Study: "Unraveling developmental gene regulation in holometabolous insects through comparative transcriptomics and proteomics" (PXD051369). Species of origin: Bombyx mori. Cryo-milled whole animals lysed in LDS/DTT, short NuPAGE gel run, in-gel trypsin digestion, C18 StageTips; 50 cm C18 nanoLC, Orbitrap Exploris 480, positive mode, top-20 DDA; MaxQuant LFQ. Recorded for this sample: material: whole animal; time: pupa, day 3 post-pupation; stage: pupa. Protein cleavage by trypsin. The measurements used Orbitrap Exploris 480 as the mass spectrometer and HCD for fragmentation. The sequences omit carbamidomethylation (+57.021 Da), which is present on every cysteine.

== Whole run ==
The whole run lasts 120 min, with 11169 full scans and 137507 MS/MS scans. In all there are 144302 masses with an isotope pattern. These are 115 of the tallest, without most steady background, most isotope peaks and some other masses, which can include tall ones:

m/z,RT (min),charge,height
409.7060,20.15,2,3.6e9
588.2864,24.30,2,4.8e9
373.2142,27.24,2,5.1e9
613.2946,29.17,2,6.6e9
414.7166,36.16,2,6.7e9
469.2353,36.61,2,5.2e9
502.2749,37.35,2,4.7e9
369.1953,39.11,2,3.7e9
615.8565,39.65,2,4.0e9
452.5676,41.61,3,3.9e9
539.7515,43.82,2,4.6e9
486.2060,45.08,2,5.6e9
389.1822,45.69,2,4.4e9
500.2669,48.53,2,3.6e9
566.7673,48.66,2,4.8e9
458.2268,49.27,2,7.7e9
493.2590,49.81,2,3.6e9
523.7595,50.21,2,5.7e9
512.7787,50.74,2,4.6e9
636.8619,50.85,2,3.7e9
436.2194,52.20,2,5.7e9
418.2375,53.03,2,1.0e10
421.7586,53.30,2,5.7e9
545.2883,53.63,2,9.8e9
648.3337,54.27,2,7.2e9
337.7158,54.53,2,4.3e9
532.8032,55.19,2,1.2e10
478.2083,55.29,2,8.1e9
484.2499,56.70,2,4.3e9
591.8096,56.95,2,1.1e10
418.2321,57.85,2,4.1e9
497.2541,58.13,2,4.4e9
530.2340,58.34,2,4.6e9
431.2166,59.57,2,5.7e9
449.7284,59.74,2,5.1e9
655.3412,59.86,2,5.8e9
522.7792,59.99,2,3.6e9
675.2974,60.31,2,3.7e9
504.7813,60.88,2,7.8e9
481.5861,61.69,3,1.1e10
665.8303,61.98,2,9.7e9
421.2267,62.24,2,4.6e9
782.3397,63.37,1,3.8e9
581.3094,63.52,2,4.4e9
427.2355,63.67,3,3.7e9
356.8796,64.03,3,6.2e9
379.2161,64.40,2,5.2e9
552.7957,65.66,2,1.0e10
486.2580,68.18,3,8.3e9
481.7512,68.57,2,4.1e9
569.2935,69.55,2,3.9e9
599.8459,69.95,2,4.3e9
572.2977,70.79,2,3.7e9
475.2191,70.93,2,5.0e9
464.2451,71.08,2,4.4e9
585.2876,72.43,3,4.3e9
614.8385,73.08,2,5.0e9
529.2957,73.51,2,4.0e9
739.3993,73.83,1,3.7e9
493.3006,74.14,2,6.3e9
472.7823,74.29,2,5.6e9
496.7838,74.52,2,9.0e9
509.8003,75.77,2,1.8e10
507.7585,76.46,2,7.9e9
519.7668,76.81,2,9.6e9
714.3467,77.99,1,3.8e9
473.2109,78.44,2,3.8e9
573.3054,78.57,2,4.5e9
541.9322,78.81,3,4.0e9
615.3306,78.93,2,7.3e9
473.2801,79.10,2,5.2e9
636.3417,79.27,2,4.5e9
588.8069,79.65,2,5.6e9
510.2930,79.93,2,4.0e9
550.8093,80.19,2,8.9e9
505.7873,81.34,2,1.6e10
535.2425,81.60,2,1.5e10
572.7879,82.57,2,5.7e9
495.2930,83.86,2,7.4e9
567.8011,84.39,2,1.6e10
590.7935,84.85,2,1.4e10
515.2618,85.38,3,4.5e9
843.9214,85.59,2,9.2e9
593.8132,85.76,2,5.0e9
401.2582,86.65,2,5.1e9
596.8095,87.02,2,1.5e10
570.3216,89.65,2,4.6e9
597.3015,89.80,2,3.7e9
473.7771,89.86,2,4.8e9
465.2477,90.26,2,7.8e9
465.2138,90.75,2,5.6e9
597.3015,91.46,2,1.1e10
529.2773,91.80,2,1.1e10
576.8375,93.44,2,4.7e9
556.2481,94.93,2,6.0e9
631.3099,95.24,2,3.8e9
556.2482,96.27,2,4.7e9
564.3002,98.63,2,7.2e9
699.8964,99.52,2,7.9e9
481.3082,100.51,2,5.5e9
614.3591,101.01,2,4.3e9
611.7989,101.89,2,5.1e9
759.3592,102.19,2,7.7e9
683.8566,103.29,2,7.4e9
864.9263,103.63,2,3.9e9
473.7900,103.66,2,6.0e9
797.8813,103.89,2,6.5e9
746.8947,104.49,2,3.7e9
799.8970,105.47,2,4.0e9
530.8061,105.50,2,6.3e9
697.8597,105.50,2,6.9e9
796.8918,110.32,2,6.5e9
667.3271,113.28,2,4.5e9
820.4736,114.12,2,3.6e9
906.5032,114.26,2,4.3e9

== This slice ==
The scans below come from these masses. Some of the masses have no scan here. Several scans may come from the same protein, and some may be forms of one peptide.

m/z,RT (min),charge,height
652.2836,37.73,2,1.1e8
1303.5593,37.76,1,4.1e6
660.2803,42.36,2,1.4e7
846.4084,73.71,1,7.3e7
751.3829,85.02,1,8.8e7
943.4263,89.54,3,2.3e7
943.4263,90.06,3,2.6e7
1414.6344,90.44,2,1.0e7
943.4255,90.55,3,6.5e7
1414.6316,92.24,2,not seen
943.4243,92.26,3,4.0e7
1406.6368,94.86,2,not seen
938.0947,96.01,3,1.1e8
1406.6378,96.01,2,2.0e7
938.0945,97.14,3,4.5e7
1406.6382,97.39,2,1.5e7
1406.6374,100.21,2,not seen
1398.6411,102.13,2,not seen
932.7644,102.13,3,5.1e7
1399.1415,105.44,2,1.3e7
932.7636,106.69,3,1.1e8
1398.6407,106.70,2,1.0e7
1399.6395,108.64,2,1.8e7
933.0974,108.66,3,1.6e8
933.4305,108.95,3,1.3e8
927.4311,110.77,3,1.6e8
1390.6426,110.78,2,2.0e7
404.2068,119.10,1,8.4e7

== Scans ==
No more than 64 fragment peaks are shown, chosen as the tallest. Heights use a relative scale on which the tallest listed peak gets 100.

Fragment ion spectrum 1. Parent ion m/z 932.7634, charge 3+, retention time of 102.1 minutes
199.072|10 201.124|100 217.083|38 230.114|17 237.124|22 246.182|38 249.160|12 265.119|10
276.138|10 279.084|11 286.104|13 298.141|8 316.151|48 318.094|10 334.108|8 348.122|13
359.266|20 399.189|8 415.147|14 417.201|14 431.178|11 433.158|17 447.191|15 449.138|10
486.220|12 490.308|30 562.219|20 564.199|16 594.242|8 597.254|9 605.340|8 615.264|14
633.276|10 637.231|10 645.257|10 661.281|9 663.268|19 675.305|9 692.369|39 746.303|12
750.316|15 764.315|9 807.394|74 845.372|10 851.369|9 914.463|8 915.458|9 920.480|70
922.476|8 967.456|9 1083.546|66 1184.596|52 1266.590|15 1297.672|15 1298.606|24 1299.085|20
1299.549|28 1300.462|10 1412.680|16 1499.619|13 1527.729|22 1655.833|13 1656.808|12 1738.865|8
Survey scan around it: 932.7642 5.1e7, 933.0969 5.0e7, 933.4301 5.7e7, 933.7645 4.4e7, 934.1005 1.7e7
Assigned peaks:
y2	246.18
y3	359.27
y4	490.31
y5	605.34
y6	692.37
y7	807.39
y8	920.48
y9	1083.55
y10	1184.60
y11	1297.67
y13	1527.73
y14	1655.83
y16^2	967.46
b2	201.12
b3	316.15
b4	417.20
b6	633.28
b7	764.32
b13	1499.62
b13^2	750.32
y15-CH4SO	1738.87
b3-H2O	298.14
b4-H2O	399.19
b5-H2O	486.22
b6-H2O	615.26
b7-H2O	746.30
b8-H2O	845.37
int. DT-H2O	199.07
int. DT	217.08
int. TY-CO	237.12
int. TY	265.12
int. M[Oxidation]K	276.14
int. MM[Oxidation]	279.08
int. DSD	318.09
int. SDM	334.11
int. SEM	348.12
int. LDSD	431.18
int. DTSE	433.16
int. SEMV	447.19
int. DSDM	449.14
Candidate: TVDTSEMVMM[Oxidation]KDDLTYLDSDMLVK
Assignment confidence: 0.50
Close rivals: TVDTSEMVM[Oxidation]MKDDLTYLDSDMLVK 0.45
Localization is not certain.

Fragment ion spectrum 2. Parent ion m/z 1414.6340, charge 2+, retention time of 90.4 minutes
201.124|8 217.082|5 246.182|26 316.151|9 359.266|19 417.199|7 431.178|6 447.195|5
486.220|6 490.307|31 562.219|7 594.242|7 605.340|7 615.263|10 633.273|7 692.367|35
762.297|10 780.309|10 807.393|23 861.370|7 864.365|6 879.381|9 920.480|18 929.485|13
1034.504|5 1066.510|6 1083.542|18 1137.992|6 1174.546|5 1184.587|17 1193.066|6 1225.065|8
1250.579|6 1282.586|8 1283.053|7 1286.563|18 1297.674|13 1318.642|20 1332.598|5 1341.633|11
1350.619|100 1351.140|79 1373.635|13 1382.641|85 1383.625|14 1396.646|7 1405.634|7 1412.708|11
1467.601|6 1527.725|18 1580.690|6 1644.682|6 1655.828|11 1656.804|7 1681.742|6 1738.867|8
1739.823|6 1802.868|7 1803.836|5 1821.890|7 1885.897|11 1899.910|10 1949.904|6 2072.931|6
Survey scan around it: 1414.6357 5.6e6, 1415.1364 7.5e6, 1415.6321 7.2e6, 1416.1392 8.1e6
Assigned peaks:
y2	246.18
y3	359.27
y4	490.31
y5	605.34
y6	692.37
y7	807.39
y8	920.48
y9	1083.54
y10	1184.59
y11	1297.67
y12	1412.71
y13	1527.73
y14	1655.83
y16	1949.90
b2	201.12
b3	316.15
b4	417.20
b6	633.27
b7	780.31
b8	879.38
b14	1644.68
y9-NH3	1066.51
b5-H2O	486.22
b6-H2O	615.26
b7-H2O	762.30
b8-H2O	861.37
b13-CH4SO	1467.60
b14-CH4SO	1580.69
b15-CH4SO	1681.74
b15-H2O^2	864.37
b22-H2O^2	1283.05
precursor-CH4SO^2	1382.64
precursor-H2O^2	1405.63
int. DT	217.08
int. LDSD	431.18
int. SDML	447.20
Candidate: TVDTSEM[Oxidation]VMM[Dioxidation]KDDLTYLDSDMLVK
Assignment confidence: 0.50
Close rivals: TVDTSEM[Oxidation]VM[Dioxidation]MKDDLTYLDSDMLVK 0.40
Localization is not certain.

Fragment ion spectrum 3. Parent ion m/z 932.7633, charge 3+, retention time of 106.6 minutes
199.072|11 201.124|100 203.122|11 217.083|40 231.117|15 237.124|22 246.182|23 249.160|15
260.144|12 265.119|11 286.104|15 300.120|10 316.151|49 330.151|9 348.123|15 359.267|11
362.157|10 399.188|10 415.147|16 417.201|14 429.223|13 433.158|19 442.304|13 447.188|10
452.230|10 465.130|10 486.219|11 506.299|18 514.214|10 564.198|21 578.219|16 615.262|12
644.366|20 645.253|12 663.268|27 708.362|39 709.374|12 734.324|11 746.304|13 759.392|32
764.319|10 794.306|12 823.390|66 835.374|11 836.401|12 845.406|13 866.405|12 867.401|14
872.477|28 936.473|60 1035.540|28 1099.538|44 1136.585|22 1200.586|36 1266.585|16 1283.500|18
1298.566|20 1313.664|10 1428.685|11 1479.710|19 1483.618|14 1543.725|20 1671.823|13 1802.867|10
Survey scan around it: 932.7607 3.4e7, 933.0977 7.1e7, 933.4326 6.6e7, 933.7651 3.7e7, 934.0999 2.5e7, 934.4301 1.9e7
Assigned peaks:
y2	246.18
y3	359.27
y4	506.30
y6	708.36
y7	823.39
y8	936.47
y9	1099.54
y10	1200.59
y11	1313.66
y12	1428.69
y13	1543.73
y14	1671.82
y15	1802.87
b2	201.12
b3	316.15
b4	417.20
b7	764.32
b13	1483.62
y4-CH4SO	442.30
y6-CH4SO	644.37
y7-CH4SO	759.39
y8-CH4SO	872.48
y9-CH4SO	1035.54
y10-CH4SO	1136.59
b4-H2O	399.19
b5-H2O	486.22
b6-H2O	615.26
b7-H2O	746.30
int. DT-H2O	199.07
int. MV-CO	203.12
int. DT	217.08
int. MV	231.12
int. TY-CO	237.12
int. MK	260.14
int. TY	265.12
int. SEM	348.12
int. MVM	362.16
int. DTSE	433.16
int. DSDM[Oxidation]	465.13
Candidate: TVDTSEMVMMKDDLTYLDSDM[Oxidation]LVK
Assignment confidence: 0.99

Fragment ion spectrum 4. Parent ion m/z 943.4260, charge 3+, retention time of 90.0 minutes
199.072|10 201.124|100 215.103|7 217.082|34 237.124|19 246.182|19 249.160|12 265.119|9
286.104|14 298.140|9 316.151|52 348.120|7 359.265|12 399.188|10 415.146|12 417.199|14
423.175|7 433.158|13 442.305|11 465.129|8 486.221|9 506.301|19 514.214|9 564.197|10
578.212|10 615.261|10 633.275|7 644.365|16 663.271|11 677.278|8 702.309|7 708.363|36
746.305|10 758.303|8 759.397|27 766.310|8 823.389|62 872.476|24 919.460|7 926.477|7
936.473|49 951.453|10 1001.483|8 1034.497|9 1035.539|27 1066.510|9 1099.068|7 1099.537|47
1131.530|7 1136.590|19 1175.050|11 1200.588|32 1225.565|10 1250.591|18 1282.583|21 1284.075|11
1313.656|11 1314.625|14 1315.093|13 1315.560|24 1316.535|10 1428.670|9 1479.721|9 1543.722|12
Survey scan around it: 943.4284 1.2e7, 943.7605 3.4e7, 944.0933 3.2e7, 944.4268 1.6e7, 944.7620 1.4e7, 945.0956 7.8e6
Assigned peaks:
y2	246.18
y3	359.27
y4	506.30
y6	708.36
y7	823.39
y8	936.47
y9	1099.54
y10	1200.59
y11	1313.66
y13	1543.72
b2	201.12
b3	316.15
b4	417.20
b6	633.28
b13^2	758.30
y4-CH4SO	442.31
y6-CH4SO	644.37
y8-CH4SO	872.48
y9-CH4SO	1035.54
y10-CH4SO	1136.59
y13-CH4SO	1479.72
b3-H2O	298.14
b4-H2O	399.19
b5-H2O	486.22
b6-H2O	615.26
b7-H2O	746.31
int. DT-H2O	199.07
int. VD	215.10
int. DT	217.08
int. TY-CO	237.12
int. TY	265.12
int. SEM	348.12
int. M[Dioxidation]MK	423.18
int. DTSE	433.16
int. DSDM[Oxidation]	465.13
Candidate: TVDTSEMVM[Dioxidation]MKDDLTYLDSDM[Oxidation]LVK
Assignment confidence: 0.40
Close rivals: TVDTSEMVMM[Dioxidation]KDDLTYLDSDM[Oxidation]LVK 0.40; something unlisted 0.20
Localization is not certain.

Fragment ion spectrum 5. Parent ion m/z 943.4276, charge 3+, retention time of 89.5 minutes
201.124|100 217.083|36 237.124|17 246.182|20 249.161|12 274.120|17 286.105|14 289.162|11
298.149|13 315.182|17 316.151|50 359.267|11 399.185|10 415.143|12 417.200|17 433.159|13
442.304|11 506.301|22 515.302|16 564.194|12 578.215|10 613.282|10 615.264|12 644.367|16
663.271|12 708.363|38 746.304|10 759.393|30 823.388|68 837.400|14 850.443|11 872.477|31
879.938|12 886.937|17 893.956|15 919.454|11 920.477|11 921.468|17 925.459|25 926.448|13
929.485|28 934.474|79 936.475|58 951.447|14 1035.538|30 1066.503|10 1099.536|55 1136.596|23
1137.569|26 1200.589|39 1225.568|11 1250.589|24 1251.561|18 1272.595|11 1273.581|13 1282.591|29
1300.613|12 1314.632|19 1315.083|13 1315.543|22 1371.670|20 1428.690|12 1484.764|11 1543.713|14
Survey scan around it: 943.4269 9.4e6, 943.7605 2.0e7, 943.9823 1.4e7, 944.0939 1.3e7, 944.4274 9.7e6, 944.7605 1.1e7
Assigned peaks:
y2	246.18
y3	359.27
y4	506.30
y6	708.36
y7	823.39
y8	936.48
y9	1099.54
y10	1200.59
y12	1428.69
y13	1543.71
b2	201.12
b3	316.15
b4	417.20
y4-CH4SO	442.30
y6-CH4SO	644.37
y7-CH4SO	759.39
y8-CH4SO	872.48
y8-NH3	919.45
y9-CH4SO	1035.54
b4-H2O	399.19
b6-H2O	615.26
b7-H2O	746.30
int. DTSE	433.16
Candidate: TVDTSEMVM[Dioxidation]MKDDLTYLDSDM[Oxidation]LVK
Assignment confidence: 0.40
Close rivals: TVDTSEMVMM[Dioxidation]KDDLTYLDSDM[Oxidation]LVK 0.35; TVDTSEM[Dioxidation]VMMKDDLTYLDSDM[Oxidation]LVK 0.05; something unlisted 0.20
Localization is not certain.

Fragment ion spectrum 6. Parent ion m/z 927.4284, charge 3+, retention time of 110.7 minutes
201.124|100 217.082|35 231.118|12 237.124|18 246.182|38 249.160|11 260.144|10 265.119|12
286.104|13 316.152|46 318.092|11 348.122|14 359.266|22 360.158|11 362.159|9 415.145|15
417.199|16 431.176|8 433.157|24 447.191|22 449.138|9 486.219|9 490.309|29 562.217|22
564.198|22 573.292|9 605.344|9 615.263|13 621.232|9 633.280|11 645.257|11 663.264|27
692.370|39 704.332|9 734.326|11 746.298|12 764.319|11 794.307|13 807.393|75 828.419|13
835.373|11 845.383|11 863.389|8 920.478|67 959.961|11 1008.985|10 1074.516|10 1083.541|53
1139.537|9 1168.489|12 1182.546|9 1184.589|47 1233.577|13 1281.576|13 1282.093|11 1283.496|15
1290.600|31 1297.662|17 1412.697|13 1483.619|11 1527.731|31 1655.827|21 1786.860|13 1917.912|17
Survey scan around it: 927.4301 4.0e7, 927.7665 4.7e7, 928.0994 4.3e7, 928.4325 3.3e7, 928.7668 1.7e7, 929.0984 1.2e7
Against scan 3, the neutral mass is about 16.00 Da lighter. The peaks in common include scan 3's b2, b3, b4, b7, b13, y2 and y3. Shifted by that mass: that scan's y6 to 692.37, y7 to 807.39, y8 to 920.48, y9 to 1083.54, y10 to 1184.59.
Assigned peaks:
y2	246.18
y3	359.27
y4	490.31
y5	605.34
y6	692.37
y7	807.39
y8	920.48
y9	1083.54
y10	1184.59
y11	1297.66
y12	1412.70
y13	1527.73
y14	1655.83
y14^2	828.42
y15	1786.86
y16	1917.91
y17^2	1008.99
y18^2	1074.52
y20^2	1182.55
y22^2	1290.60
b2	201.12
b3	316.15
b4	417.20
b6	633.28
b7	764.32
b8	863.39
b13	1483.62
y22-H2O^2	1281.58
y22-NH3^2	1282.09
b5-H2O	486.22
b6-H2O	615.26
b7-H2O	746.30
b8-H2O	845.38
int. DT	217.08
int. MV	231.12
int. TY-CO	237.12
int. MK	260.14
int. TY	265.12
int. DSD	318.09
int. SEM	348.12
int. EMV	360.16
int. MVM	362.16
int. LDSD	431.18
int. DTSE	433.16
int. SEMV	447.19
int. DSDM	449.14
Candidate: TVDTSEMVMMKDDLTYLDSDMLVK
Assignment confidence: 0.99

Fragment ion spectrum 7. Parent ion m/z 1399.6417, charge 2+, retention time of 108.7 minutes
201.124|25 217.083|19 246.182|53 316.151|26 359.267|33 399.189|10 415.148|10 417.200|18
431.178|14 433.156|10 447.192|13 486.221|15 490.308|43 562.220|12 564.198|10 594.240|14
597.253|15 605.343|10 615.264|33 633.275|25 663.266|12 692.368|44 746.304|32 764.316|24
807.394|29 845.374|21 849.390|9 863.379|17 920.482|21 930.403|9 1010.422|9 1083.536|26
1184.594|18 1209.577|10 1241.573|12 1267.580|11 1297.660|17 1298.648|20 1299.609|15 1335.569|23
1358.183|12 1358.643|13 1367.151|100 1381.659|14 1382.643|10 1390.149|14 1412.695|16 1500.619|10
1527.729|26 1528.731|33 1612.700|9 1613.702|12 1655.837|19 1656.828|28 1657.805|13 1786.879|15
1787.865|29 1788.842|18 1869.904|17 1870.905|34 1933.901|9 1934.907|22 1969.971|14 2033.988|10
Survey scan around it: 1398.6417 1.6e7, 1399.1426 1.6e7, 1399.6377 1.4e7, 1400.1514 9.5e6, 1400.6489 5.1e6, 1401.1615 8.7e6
Assigned peaks:
y2	246.18
y3	359.27
y4	490.31
y6	692.37
y7	807.39
y8	920.48
y9	1083.54
y10	1184.59
y12	1412.70
y13	1527.73
y14	1655.84
y15	1786.88
y16	1933.90
b2	201.12
b3	316.15
b4	417.20
b6	633.28
b7	764.32
b8	863.38
b9	1010.42
b14	1612.70
y16-CH4SO	1869.90
b4-H2O	399.19
b5-H2O	486.22
b6-H2O	615.26
b7-H2O	746.30
b8-H2O	845.37
b16-NH3^2	930.40
int. DT	217.08
int. LDSD	431.18
int. DTSE	433.16
int. SEMV	447.19
y13 M+1	1528.73
b14 M+1	1613.70
y14 M+1	1656.83
y16-CH4SO M+1	1870.91
y16 M+1	1934.91
Candidate: TVDTSEMVM[Oxidation]MKDDLTYLDSDMLVK at M+2
Assignment confidence: 0.98

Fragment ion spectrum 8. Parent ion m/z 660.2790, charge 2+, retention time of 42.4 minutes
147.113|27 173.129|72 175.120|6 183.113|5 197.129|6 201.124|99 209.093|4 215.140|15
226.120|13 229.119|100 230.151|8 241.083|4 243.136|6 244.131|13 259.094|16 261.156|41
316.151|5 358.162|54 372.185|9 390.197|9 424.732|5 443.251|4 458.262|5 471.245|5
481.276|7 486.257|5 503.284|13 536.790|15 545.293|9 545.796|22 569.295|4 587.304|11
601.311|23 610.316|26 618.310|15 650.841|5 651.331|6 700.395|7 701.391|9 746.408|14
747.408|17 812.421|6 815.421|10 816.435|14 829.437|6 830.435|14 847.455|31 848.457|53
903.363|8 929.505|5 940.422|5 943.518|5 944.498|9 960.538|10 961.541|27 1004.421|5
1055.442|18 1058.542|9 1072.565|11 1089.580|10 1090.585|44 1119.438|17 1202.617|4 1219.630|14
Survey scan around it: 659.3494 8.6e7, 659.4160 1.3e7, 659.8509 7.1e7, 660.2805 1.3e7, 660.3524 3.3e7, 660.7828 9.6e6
Assigned peaks:
y1	147.11
y7	903.36
y8	1004.42
y9	1119.44
b2	201.12
b3	316.15
y9-CH4SO	1055.44
b2-H2O	183.11
a2	173.13
Candidate: TVDTSEM[Dioxidation]VM[Oxidation]MK
Assignment confidence: 0.15
Close rivals: TVDTSEMVM[Oxidation]M[Dioxidation]K 0.15; TVDTSEM[Dioxidation]VMM[Oxidation]K 0.10; something unlisted 0.60
Localization is not certain.

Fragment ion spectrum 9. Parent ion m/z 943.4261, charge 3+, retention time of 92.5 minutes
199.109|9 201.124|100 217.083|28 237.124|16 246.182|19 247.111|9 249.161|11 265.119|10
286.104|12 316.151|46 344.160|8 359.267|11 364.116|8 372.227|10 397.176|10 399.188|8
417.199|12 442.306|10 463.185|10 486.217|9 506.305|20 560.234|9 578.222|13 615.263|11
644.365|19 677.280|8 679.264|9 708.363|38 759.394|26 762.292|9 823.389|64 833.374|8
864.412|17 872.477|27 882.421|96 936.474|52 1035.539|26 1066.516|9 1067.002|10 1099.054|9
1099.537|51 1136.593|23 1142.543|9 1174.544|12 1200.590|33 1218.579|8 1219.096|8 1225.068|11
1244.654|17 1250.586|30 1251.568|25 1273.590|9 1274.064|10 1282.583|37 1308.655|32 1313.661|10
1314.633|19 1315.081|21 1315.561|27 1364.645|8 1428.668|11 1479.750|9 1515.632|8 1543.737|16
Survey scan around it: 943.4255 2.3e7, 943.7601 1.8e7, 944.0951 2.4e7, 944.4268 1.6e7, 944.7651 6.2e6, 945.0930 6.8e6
Assigned peaks:
y2	246.18
y3	359.27
y4	506.31
y6	708.36
y7	823.39
y8	936.47
y9	1099.54
y10	1200.59
y11	1313.66
y13	1543.74
b2	201.12
b3	316.15
b4	417.20
y4-CH4SO	442.31
y6-CH4SO	644.37
y7-CH4SO	759.39
y8-CH4SO	872.48
y9-CH4SO	1035.54
y10-CH4SO	1136.59
b4-H2O	399.19
b5-H2O	486.22
b6-H2O	615.26
int. SDM[Oxidation]L	463.19
Candidate: TVDTSEMVM[Dioxidation]MKDDLTYLDSDM[Oxidation]LVK
Assignment confidence: 0.35
Close rivals: TVDTSEMVMM[Dioxidation]KDDLTYLDSDM[Oxidation]LVK 0.30; TVDTSEM[Dioxidation]VMMKDDLTYLDSDM[Oxidation]LVK 0.25; something unlisted 0.10
Localization is not certain.

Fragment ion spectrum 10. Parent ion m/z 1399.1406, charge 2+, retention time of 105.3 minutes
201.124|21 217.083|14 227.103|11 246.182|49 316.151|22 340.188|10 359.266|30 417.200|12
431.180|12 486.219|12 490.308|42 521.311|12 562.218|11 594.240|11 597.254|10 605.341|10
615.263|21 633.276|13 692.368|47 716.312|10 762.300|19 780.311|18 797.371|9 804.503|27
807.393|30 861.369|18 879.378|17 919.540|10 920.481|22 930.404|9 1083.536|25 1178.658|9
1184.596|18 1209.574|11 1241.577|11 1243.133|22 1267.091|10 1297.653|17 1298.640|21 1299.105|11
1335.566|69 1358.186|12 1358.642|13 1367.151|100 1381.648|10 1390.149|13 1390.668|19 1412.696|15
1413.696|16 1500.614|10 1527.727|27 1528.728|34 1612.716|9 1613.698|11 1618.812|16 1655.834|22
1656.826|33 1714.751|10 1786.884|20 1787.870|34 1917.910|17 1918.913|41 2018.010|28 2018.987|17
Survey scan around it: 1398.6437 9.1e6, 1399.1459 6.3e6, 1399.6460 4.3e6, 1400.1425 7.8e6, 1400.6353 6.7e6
Assigned peaks:
y2	246.18
y3	359.27
y4	490.31
y5	605.34
y6	692.37
y7	807.39
y8	920.48
y9	1083.54
y10	1184.60
y12	1412.70
y13	1527.73
y14	1655.83
y15	1786.88
y16	1917.91
b2	201.12
b3	316.15
b4	417.20
b6	633.28
b7	780.31
b8	879.38
b14	1612.72
b5-H2O	486.22
b6-H2O	615.26
b7-CH4SO	716.31
b7-H2O	762.30
b8-H2O	861.37
b16-NH3^2	930.40
int. DT	217.08
int. LDSD	431.18
y12 M+1	1413.70
y13 M+1	1528.73
y14 M+1	1656.83
y16 M+1	1918.91
Candidate: TVDTSEM[Oxidation]VMMKDDLTYLDSDMLVK at M+1
Assignment confidence: 0.99

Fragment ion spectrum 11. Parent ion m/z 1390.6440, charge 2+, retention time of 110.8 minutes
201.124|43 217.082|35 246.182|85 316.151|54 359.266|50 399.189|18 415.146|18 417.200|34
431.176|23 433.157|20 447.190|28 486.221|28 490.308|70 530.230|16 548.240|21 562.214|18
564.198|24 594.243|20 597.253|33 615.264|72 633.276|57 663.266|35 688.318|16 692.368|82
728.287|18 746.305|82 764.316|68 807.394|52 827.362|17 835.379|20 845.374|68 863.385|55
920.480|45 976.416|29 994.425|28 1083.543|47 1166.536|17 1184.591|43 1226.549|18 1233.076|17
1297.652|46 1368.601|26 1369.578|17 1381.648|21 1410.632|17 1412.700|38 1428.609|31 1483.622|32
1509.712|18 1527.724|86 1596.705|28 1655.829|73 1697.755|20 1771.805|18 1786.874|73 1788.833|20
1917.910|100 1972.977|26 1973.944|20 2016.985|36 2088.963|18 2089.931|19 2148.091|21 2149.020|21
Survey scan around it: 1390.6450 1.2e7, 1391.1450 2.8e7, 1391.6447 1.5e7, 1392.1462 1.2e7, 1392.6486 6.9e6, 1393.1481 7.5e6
The same neutral mass as scan 6, at another charge and at about the same time. The peaks in common include that scan's y8, y9, y10, y12, y13, y14, y15 and y16.
Assigned peaks:
y2	246.18
y3	359.27
y4	490.31
y6	692.37
y7	807.39
y8	920.48
y9	1083.54
y10	1184.59
y12	1412.70
y13	1527.72
y14	1655.83
y15	1786.87
y16	1917.91
y17	2016.99
y21^2	1233.08
b2	201.12
b3	316.15
b4	417.20
b6	633.28
b7	764.32
b8	863.39
b9	994.43
b12	1368.60
b13	1483.62
b14	1596.71
b15	1697.76
y13-H2O	1509.71
b4-H2O	399.19
b5-H2O	486.22
b6-H2O	615.26
b7-H2O	746.31
b8-H2O	845.37
b9-H2O	976.42
precursor-H2O^2	1381.65
int. DT	217.08
int. LDSD	431.18
int. DTSE	433.16
int. SEMV	447.19
Candidate: TVDTSEMVMMKDDLTYLDSDMLVK
Assignment confidence: 0.99

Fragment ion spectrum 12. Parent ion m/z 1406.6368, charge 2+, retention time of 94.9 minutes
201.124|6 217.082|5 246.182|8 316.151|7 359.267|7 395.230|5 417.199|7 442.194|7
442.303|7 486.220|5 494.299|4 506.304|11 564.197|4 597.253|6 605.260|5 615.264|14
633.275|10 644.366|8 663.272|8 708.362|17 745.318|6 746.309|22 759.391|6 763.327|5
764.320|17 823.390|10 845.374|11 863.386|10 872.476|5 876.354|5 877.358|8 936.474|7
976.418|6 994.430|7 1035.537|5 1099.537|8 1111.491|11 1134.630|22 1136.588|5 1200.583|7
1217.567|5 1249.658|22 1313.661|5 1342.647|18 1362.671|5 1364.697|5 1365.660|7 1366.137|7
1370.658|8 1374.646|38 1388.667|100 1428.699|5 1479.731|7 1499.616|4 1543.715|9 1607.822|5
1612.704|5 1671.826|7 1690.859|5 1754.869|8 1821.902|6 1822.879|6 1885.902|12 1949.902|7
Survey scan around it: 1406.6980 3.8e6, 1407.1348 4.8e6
Against scan 3, the neutral mass is about 15.99 Da heavier. Recurring here: scan 3's y7, y8, y9, y10, y11, y12, y13 and y14. Shifted by that mass: scan 3's b13 to 1499.62.
Assigned peaks:
y2	246.18
y3	359.27
y4	506.30
y6	708.36
y7	823.39
y8	936.47
y9	1099.54
y10	1200.58
y11	1313.66
y12	1428.70
y13	1543.72
y14	1671.83
y16	1949.90
b2	201.12
b3	316.15
b4	417.20
b6	633.28
b7	764.32
b8	863.39
b9	994.43
b13	1499.62
b14	1612.70
y4-CH4SO	442.30
y6-CH4SO	644.37
y7-CH4SO	759.39
y8-CH4SO	872.48
y9-CH4SO	1035.54
y10-CH4SO	1136.59
y12-CH4SO	1364.70
y13-CH4SO	1479.73
y14-CH4SO	1607.82
y15-CH4SO	1754.87
y16-CH4SO	1885.90
b5-H2O	486.22
b6-H2O	615.26
b7-H2O	746.31
b8-H2O	845.37
b9-H2O	976.42
precursor-CH4SO^2	1374.65
Candidate: TVDTSEMVMM[Oxidation]KDDLTYLDSDM[Oxidation]LVK
Assignment confidence: 0.95

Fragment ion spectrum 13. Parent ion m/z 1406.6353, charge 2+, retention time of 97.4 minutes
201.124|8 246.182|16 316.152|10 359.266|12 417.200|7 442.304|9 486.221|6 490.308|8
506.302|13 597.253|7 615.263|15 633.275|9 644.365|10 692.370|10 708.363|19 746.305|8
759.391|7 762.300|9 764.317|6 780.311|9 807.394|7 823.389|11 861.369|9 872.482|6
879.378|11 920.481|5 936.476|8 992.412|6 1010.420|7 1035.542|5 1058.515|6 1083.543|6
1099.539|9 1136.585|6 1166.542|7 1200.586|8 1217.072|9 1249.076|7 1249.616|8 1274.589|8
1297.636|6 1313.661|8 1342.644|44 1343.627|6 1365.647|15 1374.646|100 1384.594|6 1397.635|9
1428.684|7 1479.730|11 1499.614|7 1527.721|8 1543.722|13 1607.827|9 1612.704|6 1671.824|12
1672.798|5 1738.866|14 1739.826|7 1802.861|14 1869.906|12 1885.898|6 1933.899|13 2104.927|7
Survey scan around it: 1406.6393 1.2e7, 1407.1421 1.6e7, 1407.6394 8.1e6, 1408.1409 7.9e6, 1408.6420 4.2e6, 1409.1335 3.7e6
The same precursor as scan 12, but 3 min later. A modification may sit on another residue here, which would move the fragments between the two sites. Shared peaks include scan 12's y6, y7, y8, y9, y10, y11, y13 and y14.
Assigned peaks:
y2	246.18
y3	359.27
y4	506.30
y6	708.36
y7	823.39
y8	936.48
y9	1099.54
y10	1200.59
y11	1313.66
y13	1543.72
y14	1671.82
y15	1802.86
y16	1933.90
y21^2	1249.08
b2	201.12
b3	316.15
b4	417.20
b6	633.28
b7	780.31
b8	879.38
b9	1010.42
b12	1384.59
b13	1499.61
b14	1612.70
b18	2104.93
y4-CH4SO	442.30
y6-CH4SO	644.37
y7-CH4SO	759.39
y9-CH4SO	1035.54
y10-CH4SO	1136.59
y13-CH4SO	1479.73
y14-CH4SO	1607.83
y15-CH4SO	1738.87
y16-CH4SO	1869.91
y21-CH4SO^2	1217.07
b5-H2O	486.22
b6-H2O	615.26
b7-H2O	762.30
b8-H2O	861.37
b9-H2O	992.41
precursor-CH4SO^2	1374.65
precursor-H2O^2	1397.64
Candidate: TVDTSEM[Oxidation]VMMKDDLTYLDSDM[Oxidation]LVK
Assignment confidence: 0.99

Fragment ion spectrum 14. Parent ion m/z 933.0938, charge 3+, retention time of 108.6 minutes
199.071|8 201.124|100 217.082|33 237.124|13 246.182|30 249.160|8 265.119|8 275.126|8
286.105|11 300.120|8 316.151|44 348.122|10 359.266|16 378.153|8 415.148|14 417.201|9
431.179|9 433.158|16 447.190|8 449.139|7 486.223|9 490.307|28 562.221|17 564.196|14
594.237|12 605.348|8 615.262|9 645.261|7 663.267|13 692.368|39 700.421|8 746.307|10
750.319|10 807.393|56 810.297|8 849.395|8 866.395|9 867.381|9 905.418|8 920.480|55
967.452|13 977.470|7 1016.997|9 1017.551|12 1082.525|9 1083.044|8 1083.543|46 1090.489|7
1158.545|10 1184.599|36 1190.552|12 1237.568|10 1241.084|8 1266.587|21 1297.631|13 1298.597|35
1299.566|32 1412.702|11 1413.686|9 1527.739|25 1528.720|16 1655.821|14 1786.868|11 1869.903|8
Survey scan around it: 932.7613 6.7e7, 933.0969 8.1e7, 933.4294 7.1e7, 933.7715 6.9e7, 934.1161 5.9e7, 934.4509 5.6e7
Assigned peaks:
y2	246.18
y3	359.27
y4	490.31
y6	692.37
y7	807.39
y8	920.48
y9	1083.54
y10	1184.60
y12	1412.70
y13	1527.74
y14	1655.82
y15	1786.87
y16^2	967.45
y17^2	1017.00
y18^2	1082.53
y20^2	1190.55
y21^2	1241.08
y22^2	1298.60
b2	201.12
b3	316.15
b4	417.20
b13^2	750.32
y16-CH4SO	1869.90
y20-CH4SO^2	1158.55
y22-CH4SO^2	1266.59
b5-H2O	486.22
b6-H2O	615.26
b7-H2O	746.31
int. DT-H2O	199.07
int. DT	217.08
int. TY-CO	237.12
int. TY	265.12
int. SEM	348.12
int. MVM[Oxidation]	378.15
int. LDSD	431.18
int. DTSE	433.16
int. SEMV	447.19
int. DSDM	449.14
Candidate: TVDTSEMVM[Oxidation]MKDDLTYLDSDMLVK at M+1
Assignment confidence: 0.85
Close rivals: TVDTSEMVMM[Oxidation]KDDLTYLDSDMLVK at M+1 0.15
Localization is not certain.

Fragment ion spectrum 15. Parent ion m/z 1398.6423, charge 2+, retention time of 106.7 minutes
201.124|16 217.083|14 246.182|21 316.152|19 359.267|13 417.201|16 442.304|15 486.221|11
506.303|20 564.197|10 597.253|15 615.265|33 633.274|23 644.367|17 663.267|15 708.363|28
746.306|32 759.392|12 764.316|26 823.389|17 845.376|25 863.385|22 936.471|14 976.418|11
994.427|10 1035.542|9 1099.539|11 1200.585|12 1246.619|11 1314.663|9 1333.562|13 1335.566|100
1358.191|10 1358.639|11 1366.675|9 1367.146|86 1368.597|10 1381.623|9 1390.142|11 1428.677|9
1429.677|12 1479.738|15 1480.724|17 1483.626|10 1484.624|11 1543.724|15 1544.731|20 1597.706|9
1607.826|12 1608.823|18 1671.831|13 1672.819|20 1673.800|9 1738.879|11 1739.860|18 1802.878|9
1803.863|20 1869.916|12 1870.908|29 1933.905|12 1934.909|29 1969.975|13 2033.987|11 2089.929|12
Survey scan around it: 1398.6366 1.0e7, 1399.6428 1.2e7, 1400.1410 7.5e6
Same neutral mass as scan 3, at another charge and at about the same time. The peaks in common include that scan's y6, y7, y8, y9, y10, y13, y14 and y15.
Assigned peaks:
y2	246.18
y3	359.27
y4	506.30
y6	708.36
y7	823.39
y8	936.47
y9	1099.54
y10	1200.59
y13	1543.72
y14	1671.83
y15	1802.88
y16	1933.91
b2	201.12
b3	316.15
b4	417.20
b6	633.27
b7	764.32
b8	863.39
b9	994.43
b12	1368.60
b13	1483.63
y4-CH4SO	442.30
y6-CH4SO	644.37
y7-CH4SO	759.39
y9-CH4SO	1035.54
y14-CH4SO	1607.83
y16-CH4SO	1869.92
b5-H2O	486.22
b6-H2O	615.27
b7-H2O	746.31
b8-H2O	845.38
b9-H2O	976.42
precursor-NH3^2	1390.14
int. DT	217.08
b13 M+1	1484.62
y13 M+1	1544.73
y14-CH4SO M+1	1608.82
Candidate: TVDTSEMVMMKDDLTYLDSDM[Oxidation]LVK
Assignment confidence: 0.99

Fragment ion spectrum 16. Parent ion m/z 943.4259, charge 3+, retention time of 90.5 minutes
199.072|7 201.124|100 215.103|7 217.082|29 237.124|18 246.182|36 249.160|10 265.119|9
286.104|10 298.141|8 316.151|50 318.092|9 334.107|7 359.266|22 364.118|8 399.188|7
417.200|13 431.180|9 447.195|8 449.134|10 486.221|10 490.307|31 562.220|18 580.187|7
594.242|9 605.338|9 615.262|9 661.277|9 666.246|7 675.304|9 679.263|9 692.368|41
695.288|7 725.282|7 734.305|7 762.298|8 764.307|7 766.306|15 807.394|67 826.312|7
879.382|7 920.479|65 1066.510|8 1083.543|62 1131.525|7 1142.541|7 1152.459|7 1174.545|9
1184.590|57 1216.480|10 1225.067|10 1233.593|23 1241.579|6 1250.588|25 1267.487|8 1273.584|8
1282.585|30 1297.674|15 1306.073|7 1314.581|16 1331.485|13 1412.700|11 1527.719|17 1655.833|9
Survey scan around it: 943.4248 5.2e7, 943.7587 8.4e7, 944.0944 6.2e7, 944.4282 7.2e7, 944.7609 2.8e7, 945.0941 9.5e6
Assigned peaks:
y2	246.18
y3	359.27
y4	490.31
y5	605.34
y6	692.37
y7	807.39
y8	920.48
y9	1083.54
y10	1184.59
y11	1297.67
y12	1412.70
y13	1527.72
y14	1655.83
y22^2	1314.58
b2	201.12
b3	316.15
b4	417.20
b8	879.38
b13^2	766.31
y9-NH3	1066.51
y22-CH4SO^2	1282.59
y22-NH3^2	1306.07
b3-H2O	298.14
b4-H2O	399.19
b5-H2O	486.22
b6-H2O	615.26
b7-H2O	762.30
int. DT-H2O	199.07
int. VD	215.10
int. DT	217.08
int. TY-CO	237.12
int. TY	265.12
int. DSD	318.09
int. SDM	334.11
int. SEM[Oxidation]	364.12
int. LDSD	431.18
int. SDML	447.20
int. DSDM	449.13
Candidate: TVDTSEM[Oxidation]VMM[Dioxidation]KDDLTYLDSDMLVK
Assignment confidence: 0.45
Close rivals: TVDTSEM[Oxidation]VM[Dioxidation]MKDDLTYLDSDMLVK 0.35; something unlisted 0.20
Localization is not certain.

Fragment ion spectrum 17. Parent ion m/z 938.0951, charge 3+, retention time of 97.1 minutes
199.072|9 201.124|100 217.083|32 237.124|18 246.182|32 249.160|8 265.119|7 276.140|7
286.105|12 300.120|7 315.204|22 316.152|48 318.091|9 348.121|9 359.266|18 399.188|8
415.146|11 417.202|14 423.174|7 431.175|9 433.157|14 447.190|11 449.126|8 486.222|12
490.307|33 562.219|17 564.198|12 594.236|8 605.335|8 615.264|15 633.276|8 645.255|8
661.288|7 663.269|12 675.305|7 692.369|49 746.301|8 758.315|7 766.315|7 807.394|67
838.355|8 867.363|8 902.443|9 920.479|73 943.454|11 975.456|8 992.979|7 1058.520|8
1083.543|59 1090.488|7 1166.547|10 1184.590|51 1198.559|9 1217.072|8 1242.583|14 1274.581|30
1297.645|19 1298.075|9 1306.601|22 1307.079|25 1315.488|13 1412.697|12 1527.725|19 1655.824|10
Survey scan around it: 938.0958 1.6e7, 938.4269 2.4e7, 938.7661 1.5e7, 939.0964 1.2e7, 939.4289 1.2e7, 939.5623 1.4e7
The same neutral mass as scan 12, at another charge, but 2 min later. A modification may sit on another residue here, which would move the fragments between the two sites. Shared peaks include that scan's b2, b3, b4, b6, y2 and y3.
Assigned peaks:
y2	246.18
y3	359.27
y4	490.31
y5	605.34
y6	692.37
y7	807.39
y8	920.48
y9	1083.54
y10	1184.59
y12	1412.70
y13	1527.73
y14	1655.82
y16^2	975.46
b2	201.12
b3	316.15
b4	417.20
b6	633.28
b13^2	758.32
y16-CH4SO^2	943.45
y22-NH3^2	1298.08
b4-H2O	399.19
b5-H2O	486.22
b6-H2O	615.26
b7-H2O	746.30
int. DT-H2O	199.07
int. DT	217.08
int. TY-CO	237.12
int. TY	265.12
int. M[Oxidation]K	276.14
int. SEM	348.12
int. M[Oxidation]M[Oxidation]K	423.17
int. DTSE	433.16
int. SEMV	447.19
Candidate: TVDTSEMVM[Oxidation]M[Oxidation]KDDLTYLDSDMLVK
Assignment confidence: 0.95

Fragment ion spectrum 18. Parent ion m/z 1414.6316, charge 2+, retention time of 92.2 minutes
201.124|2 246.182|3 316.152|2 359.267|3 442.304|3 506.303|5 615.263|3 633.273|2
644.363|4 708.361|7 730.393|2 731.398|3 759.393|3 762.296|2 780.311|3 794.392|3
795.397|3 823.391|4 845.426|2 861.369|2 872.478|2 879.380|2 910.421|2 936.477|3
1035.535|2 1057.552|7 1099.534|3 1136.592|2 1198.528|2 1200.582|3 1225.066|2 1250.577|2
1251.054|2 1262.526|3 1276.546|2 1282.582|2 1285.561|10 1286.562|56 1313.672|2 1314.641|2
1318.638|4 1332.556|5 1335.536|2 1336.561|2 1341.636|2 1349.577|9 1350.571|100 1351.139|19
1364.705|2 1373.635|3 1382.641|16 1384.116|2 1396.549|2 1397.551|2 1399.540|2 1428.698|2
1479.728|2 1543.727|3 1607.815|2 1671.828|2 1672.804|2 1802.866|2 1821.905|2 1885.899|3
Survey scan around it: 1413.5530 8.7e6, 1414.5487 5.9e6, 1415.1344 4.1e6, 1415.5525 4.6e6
Assigned peaks:
y2	246.18
y3	359.27
y4	506.30
y6	708.36
y7	823.39
y8	936.48
y9	1099.53
y10	1200.58
y11	1313.67
y12	1428.70
y13	1543.73
y14	1671.83
y15	1802.87
b2	201.12
b3	316.15
b6	633.27
b11	1285.56
y4-CH4SO	442.30
y6-CH4SO	644.36
y7-CH4SO	759.39
y8-CH4SO	872.48
y9-CH4SO	1035.54
y10-CH4SO	1136.59
y12-CH4SO	1364.71
y13-CH4SO	1479.73
y14-CH4SO	1607.82
b6-H2O	615.26
precursor-CH4SO^2	1382.64
Candidate: TVDTSEM[Dioxidation]VMMKDDLTYLDSDM[Oxidation]LVK
Assignment confidence: 0.45
Close rivals: TVDTSEMVM[Dioxidation]MKDDLTYLDSDM[Oxidation]LVK 0.40; something unlisted 0.15
Localization is not certain.

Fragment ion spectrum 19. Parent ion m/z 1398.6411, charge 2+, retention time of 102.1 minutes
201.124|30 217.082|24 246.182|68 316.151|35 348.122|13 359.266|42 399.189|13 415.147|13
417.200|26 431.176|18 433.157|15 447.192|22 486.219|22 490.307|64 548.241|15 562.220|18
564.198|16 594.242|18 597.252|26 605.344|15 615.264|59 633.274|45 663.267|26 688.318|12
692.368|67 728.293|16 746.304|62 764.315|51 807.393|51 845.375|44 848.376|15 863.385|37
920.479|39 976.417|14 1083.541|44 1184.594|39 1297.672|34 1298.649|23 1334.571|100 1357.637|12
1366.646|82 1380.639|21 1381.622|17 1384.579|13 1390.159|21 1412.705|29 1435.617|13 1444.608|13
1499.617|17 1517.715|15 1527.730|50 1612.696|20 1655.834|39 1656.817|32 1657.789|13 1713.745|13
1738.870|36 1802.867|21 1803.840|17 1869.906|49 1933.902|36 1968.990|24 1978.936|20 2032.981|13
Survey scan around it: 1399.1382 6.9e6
The same neutral mass as scan 3, at another charge, but 5 min earlier. A modification may sit on another residue here, which would move the fragments between the two sites. The peaks in common include that scan's b2, b3, b4, b7, y2, y3 and y15.
Assigned peaks:
y2	246.18
y3	359.27
y4	490.31
y6	692.37
y7	807.39
y8	920.48
y9	1083.54
y10	1184.59
y11	1297.67
y12	1412.71
y13	1527.73
y14	1655.83
y15	1802.87
y16	1933.90
y17	2032.98
b2	201.12
b3	316.15
b4	417.20
b6	633.27
b7	764.32
b8	863.39
b12	1384.58
b13	1499.62
b14	1612.70
b15	1713.75
y15-CH4SO	1738.87
y16-CH4SO	1869.91
b4-H2O	399.19
b5-H2O	486.22
b6-H2O	615.26
b7-H2O	746.30
b8-H2O	845.38
b9-H2O	976.42
b13-CH4SO	1435.62
b15-H2O^2	848.38
precursor-CH4SO^2	1366.65
int. DT	217.08
int. SEM	348.12
int. LDSD	431.18
int. DTSE	433.16
int. SEMV	447.19
Candidate: TVDTSEMVMM[Oxidation]KDDLTYLDSDMLVK
Assignment confidence: 0.98

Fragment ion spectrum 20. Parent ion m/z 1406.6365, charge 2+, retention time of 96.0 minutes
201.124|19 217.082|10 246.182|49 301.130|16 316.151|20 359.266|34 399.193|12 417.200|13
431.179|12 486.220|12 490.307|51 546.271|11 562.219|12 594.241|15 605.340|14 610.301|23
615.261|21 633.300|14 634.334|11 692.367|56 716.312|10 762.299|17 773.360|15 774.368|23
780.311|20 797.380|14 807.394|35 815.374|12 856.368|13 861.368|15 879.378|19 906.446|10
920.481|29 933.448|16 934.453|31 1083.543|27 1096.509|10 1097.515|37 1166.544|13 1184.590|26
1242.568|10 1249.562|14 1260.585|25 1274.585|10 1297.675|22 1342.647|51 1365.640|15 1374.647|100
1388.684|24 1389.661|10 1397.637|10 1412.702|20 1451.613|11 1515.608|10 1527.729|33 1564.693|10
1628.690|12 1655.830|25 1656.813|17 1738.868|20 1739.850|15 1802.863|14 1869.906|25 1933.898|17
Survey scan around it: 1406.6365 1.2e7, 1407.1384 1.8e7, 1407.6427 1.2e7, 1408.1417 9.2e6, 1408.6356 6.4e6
Same precursor as scan 12. A modification may sit on another residue here, which would move the fragments between the two sites. Recurring here: that scan's b2, b3, b4, y2 and y3.
Assigned peaks:
y2	246.18
y3	359.27
y4	490.31
y5	605.34
y6	692.37
y7	807.39
y8	920.48
y9	1083.54
y10	1184.59
y11	1297.68
y12	1412.70
y13	1527.73
y14	1655.83
y15	1802.86
y16	1933.90
b2	201.12
b3	316.15
b4	417.20
b7	780.31
b8	879.38
b13	1515.61
b14	1628.69
y15-CH4SO	1738.87
y16-CH4SO	1869.91
b4-H2O	399.19
b5-H2O	486.22
b6-H2O	615.26
b7-CH4SO	716.31
b7-H2O	762.30
b8-H2O	861.37
b13-CH4SO	1451.61
b14-CH4SO	1564.69
b15-H2O^2	856.37
precursor-CH4SO^2	1374.65
precursor-H2O^2	1397.64
int. DT	217.08
int. LDSD	431.18
Candidate: TVDTSEM[Oxidation]VMM[Oxidation]KDDLTYLDSDMLVK
Assignment confidence: 0.95

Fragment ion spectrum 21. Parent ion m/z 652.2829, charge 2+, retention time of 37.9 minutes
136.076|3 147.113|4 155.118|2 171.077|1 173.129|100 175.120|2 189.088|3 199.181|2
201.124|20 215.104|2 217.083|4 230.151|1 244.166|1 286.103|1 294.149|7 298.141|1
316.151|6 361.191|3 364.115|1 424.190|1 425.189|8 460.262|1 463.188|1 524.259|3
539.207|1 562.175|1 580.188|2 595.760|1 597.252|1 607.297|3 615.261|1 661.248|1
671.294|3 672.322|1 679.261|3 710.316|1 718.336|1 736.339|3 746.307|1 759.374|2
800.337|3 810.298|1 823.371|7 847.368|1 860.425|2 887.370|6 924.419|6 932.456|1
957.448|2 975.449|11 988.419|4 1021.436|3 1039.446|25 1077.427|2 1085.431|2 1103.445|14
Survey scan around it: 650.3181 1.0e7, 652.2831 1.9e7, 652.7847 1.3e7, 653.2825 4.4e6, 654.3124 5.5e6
Relative to scan 13, this peptide measures about 1508.70 Da lighter. Shared peaks include that scan's b2 and b3. Shifted by that mass: scan 13's y15 to 294.15 (y2 here), y16 to 425.19 (y3 here).
Assigned peaks:
y1	147.11
y2	294.15
y3	425.19
y4	524.26
y5	671.29
y6	800.34
y7	887.37
y8	988.42
y9	1103.45
b2	201.12
b3	316.15
y2-CH4SO	230.15
y3-CH4SO	361.19
y4-CH4SO	460.26
y5-CH4SO	607.30
y6-CH4SO	736.34
y7-CH4SO	823.37
y8-CH4SO	924.42
y9-CH4SO	1039.45
y9-H2O	1085.43
b3-H2O	298.14
b6-H2O	615.26
a2	173.13
int. TS-H2O	171.08
int. TS	189.09
int. VD	215.10
int. DT	217.08
int. SEM[Oxidation]	364.12
int. SEM[Oxidation]V	463.19
Candidate: TVDTSEM[Oxidation]VMM[Oxidation]K
Assignment confidence: 0.95

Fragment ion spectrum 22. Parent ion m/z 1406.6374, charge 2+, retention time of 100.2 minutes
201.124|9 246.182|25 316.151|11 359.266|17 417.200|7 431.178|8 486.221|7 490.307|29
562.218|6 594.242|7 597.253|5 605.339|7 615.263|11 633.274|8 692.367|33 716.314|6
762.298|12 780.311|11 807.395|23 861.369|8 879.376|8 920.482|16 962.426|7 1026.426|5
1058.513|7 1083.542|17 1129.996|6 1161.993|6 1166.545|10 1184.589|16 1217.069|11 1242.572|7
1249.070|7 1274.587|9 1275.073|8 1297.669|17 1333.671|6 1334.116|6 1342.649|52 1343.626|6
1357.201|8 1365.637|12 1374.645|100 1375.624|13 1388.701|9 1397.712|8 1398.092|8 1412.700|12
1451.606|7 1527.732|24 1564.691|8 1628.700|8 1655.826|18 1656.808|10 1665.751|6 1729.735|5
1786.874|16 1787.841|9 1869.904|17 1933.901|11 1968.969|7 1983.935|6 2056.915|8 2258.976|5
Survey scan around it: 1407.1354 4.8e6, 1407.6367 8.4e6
Same precursor as scan 12, but 5 min later. A modification may sit on another residue here, which would move the fragments between the two sites. Recurring here: scan 12's b2, b3, b4, b6, y2 and y3.
Assigned peaks:
y2	246.18
y3	359.27
y4	490.31
y5	605.34
y6	692.37
y7	807.40
y8	920.48
y9	1083.54
y10	1184.59
y11	1297.67
y12	1412.70
y13	1527.73
y14	1655.83
y15	1786.87
y16	1933.90
y21^2	1249.07
b2	201.12
b3	316.15
b4	417.20
b6	633.27
b7	780.31
b8	879.38
b14	1628.70
b15	1729.74
b20^2	1161.99
y16-CH4SO	1869.90
y17-CH4SO	1968.97
y21-CH4SO^2	1217.07
b5-H2O	486.22
b6-H2O	615.26
b7-CH4SO	716.31
b7-H2O	762.30
b8-H2O	861.37
b13-CH4SO	1451.61
b14-CH4SO	1564.69
b15-CH4SO	1665.75
b18-CH4SO	2056.92
b20-CH4SO	2258.98
precursor-CH4SO^2	1374.65
int. LDSD	431.18
Candidate: TVDTSEM[Oxidation]VM[Oxidation]MKDDLTYLDSDMLVK
Assignment confidence: 0.98

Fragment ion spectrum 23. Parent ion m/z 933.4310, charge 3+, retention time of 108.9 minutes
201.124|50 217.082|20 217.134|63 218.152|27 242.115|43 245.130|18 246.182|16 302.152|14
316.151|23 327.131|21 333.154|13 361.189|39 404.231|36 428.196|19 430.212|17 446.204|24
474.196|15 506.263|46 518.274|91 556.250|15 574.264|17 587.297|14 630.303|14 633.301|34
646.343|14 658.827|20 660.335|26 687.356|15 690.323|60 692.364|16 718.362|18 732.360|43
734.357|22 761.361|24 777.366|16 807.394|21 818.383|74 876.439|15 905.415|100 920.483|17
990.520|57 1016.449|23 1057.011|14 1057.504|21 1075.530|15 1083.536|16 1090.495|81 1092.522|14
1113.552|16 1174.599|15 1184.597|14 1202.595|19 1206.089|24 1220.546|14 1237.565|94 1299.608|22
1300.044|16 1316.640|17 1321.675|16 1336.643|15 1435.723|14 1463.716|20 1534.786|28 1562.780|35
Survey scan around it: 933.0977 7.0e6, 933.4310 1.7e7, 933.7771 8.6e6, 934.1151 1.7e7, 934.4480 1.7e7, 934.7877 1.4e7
Assigned peaks:
y2	246.18
y6	692.36
y7	807.39
y8	920.48
y9	1083.54
y10	1184.60
b2	201.12
b3	316.15
Candidate: TVDTSEM[Oxidation]VMMKDDLTYLDSDMLVK at M+2
Assignment confidence: 0.35
Close rivals: TVDTSEMVM[Oxidation]MKDDLTYLDSDMLVK at M+2 0.30; TVDTSEMVMM[Oxidation]KDDLTYLDSDMLVK at M+2 0.25
Localization is not certain.

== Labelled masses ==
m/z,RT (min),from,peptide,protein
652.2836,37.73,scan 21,TVDTSEM[Oxidation]VMM[Oxidation]K,SP1
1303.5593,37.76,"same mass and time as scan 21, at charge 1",TVDTSEM[Oxidation]VMM[Oxidation]K,SP1
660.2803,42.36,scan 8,TVDTSEM[Dioxidation]VM[Oxidation]MK (only a guess),"SP1, if the peptide is right"
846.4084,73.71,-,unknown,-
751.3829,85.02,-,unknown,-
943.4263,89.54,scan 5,TVDTSEMVM[Dioxidation]MKDDLTYLDSDM[Oxidation]LVK (site uncertain),SP1
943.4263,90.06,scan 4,TVDTSEMVM[Dioxidation]MKDDLTYLDSDM[Oxidation]LVK (only a guess),"SP1, if the peptide is right"
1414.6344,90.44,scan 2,TVDTSEM[Oxidation]VMM[Dioxidation]KDDLTYLDSDMLVK (site uncertain),SP1
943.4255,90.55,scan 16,TVDTSEM[Oxidation]VMM[Dioxidation]KDDLTYLDSDMLVK (site uncertain),SP1
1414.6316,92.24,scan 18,TVDTSEM[Dioxidation]VMMKDDLTYLDSDM[Oxidation]LVK (site uncertain),SP1
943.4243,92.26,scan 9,TVDTSEMVM[Dioxidation]MKDDLTYLDSDM[Oxidation]LVK (site uncertain),SP1
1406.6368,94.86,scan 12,TVDTSEMVMM[Oxidation]KDDLTYLDSDM[Oxidation]LVK,SP1
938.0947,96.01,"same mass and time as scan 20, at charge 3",TVDTSEM[Oxidation]VMM[Oxidation]KDDLTYLDSDMLVK,SP1
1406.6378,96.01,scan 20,TVDTSEM[Oxidation]VMM[Oxidation]KDDLTYLDSDMLVK,SP1
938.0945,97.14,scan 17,TVDTSEMVM[Oxidation]M[Oxidation]KDDLTYLDSDMLVK,SP1
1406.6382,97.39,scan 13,TVDTSEM[Oxidation]VMMKDDLTYLDSDM[Oxidation]LVK,SP1
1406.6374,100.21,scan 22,TVDTSEM[Oxidation]VM[Oxidation]MKDDLTYLDSDMLVK,SP1
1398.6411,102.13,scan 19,TVDTSEMVMM[Oxidation]KDDLTYLDSDMLVK,SP1
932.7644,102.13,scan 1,TVDTSEMVMM[Oxidation]KDDLTYLDSDMLVK (site uncertain),SP1
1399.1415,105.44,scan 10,TVDTSEM[Oxidation]VMMKDDLTYLDSDMLVK at M+1,SP1
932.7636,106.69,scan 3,TVDTSEMVMMKDDLTYLDSDM[Oxidation]LVK,SP1
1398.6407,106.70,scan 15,TVDTSEMVMMKDDLTYLDSDM[Oxidation]LVK,SP1
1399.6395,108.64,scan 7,TVDTSEMVM[Oxidation]MKDDLTYLDSDMLVK at M+2,SP1
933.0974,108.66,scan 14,TVDTSEMVM[Oxidation]MKDDLTYLDSDMLVK at M+1 (site uncertain),SP1
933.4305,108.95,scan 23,TVDTSEM[Oxidation]VMMKDDLTYLDSDMLVK at M+2 (site uncertain),SP1
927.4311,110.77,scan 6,TVDTSEMVMMKDDLTYLDSDMLVK,SP1
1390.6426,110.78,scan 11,TVDTSEMVMMKDDLTYLDSDMLVK,SP1
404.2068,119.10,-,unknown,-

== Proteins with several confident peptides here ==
- Scans 1, 2, 3, 5, 6, 7, 9, 10, 11, 12, 13, 14, 15, 16, 17, 18, 19, 20, 21, 22 and 23: 2 peptides of Sex-specific storage-protein 1 (SP1, P09179). These scans cover residues 710-733 of its 747 residues. Scans 4 and 8 may belong here too.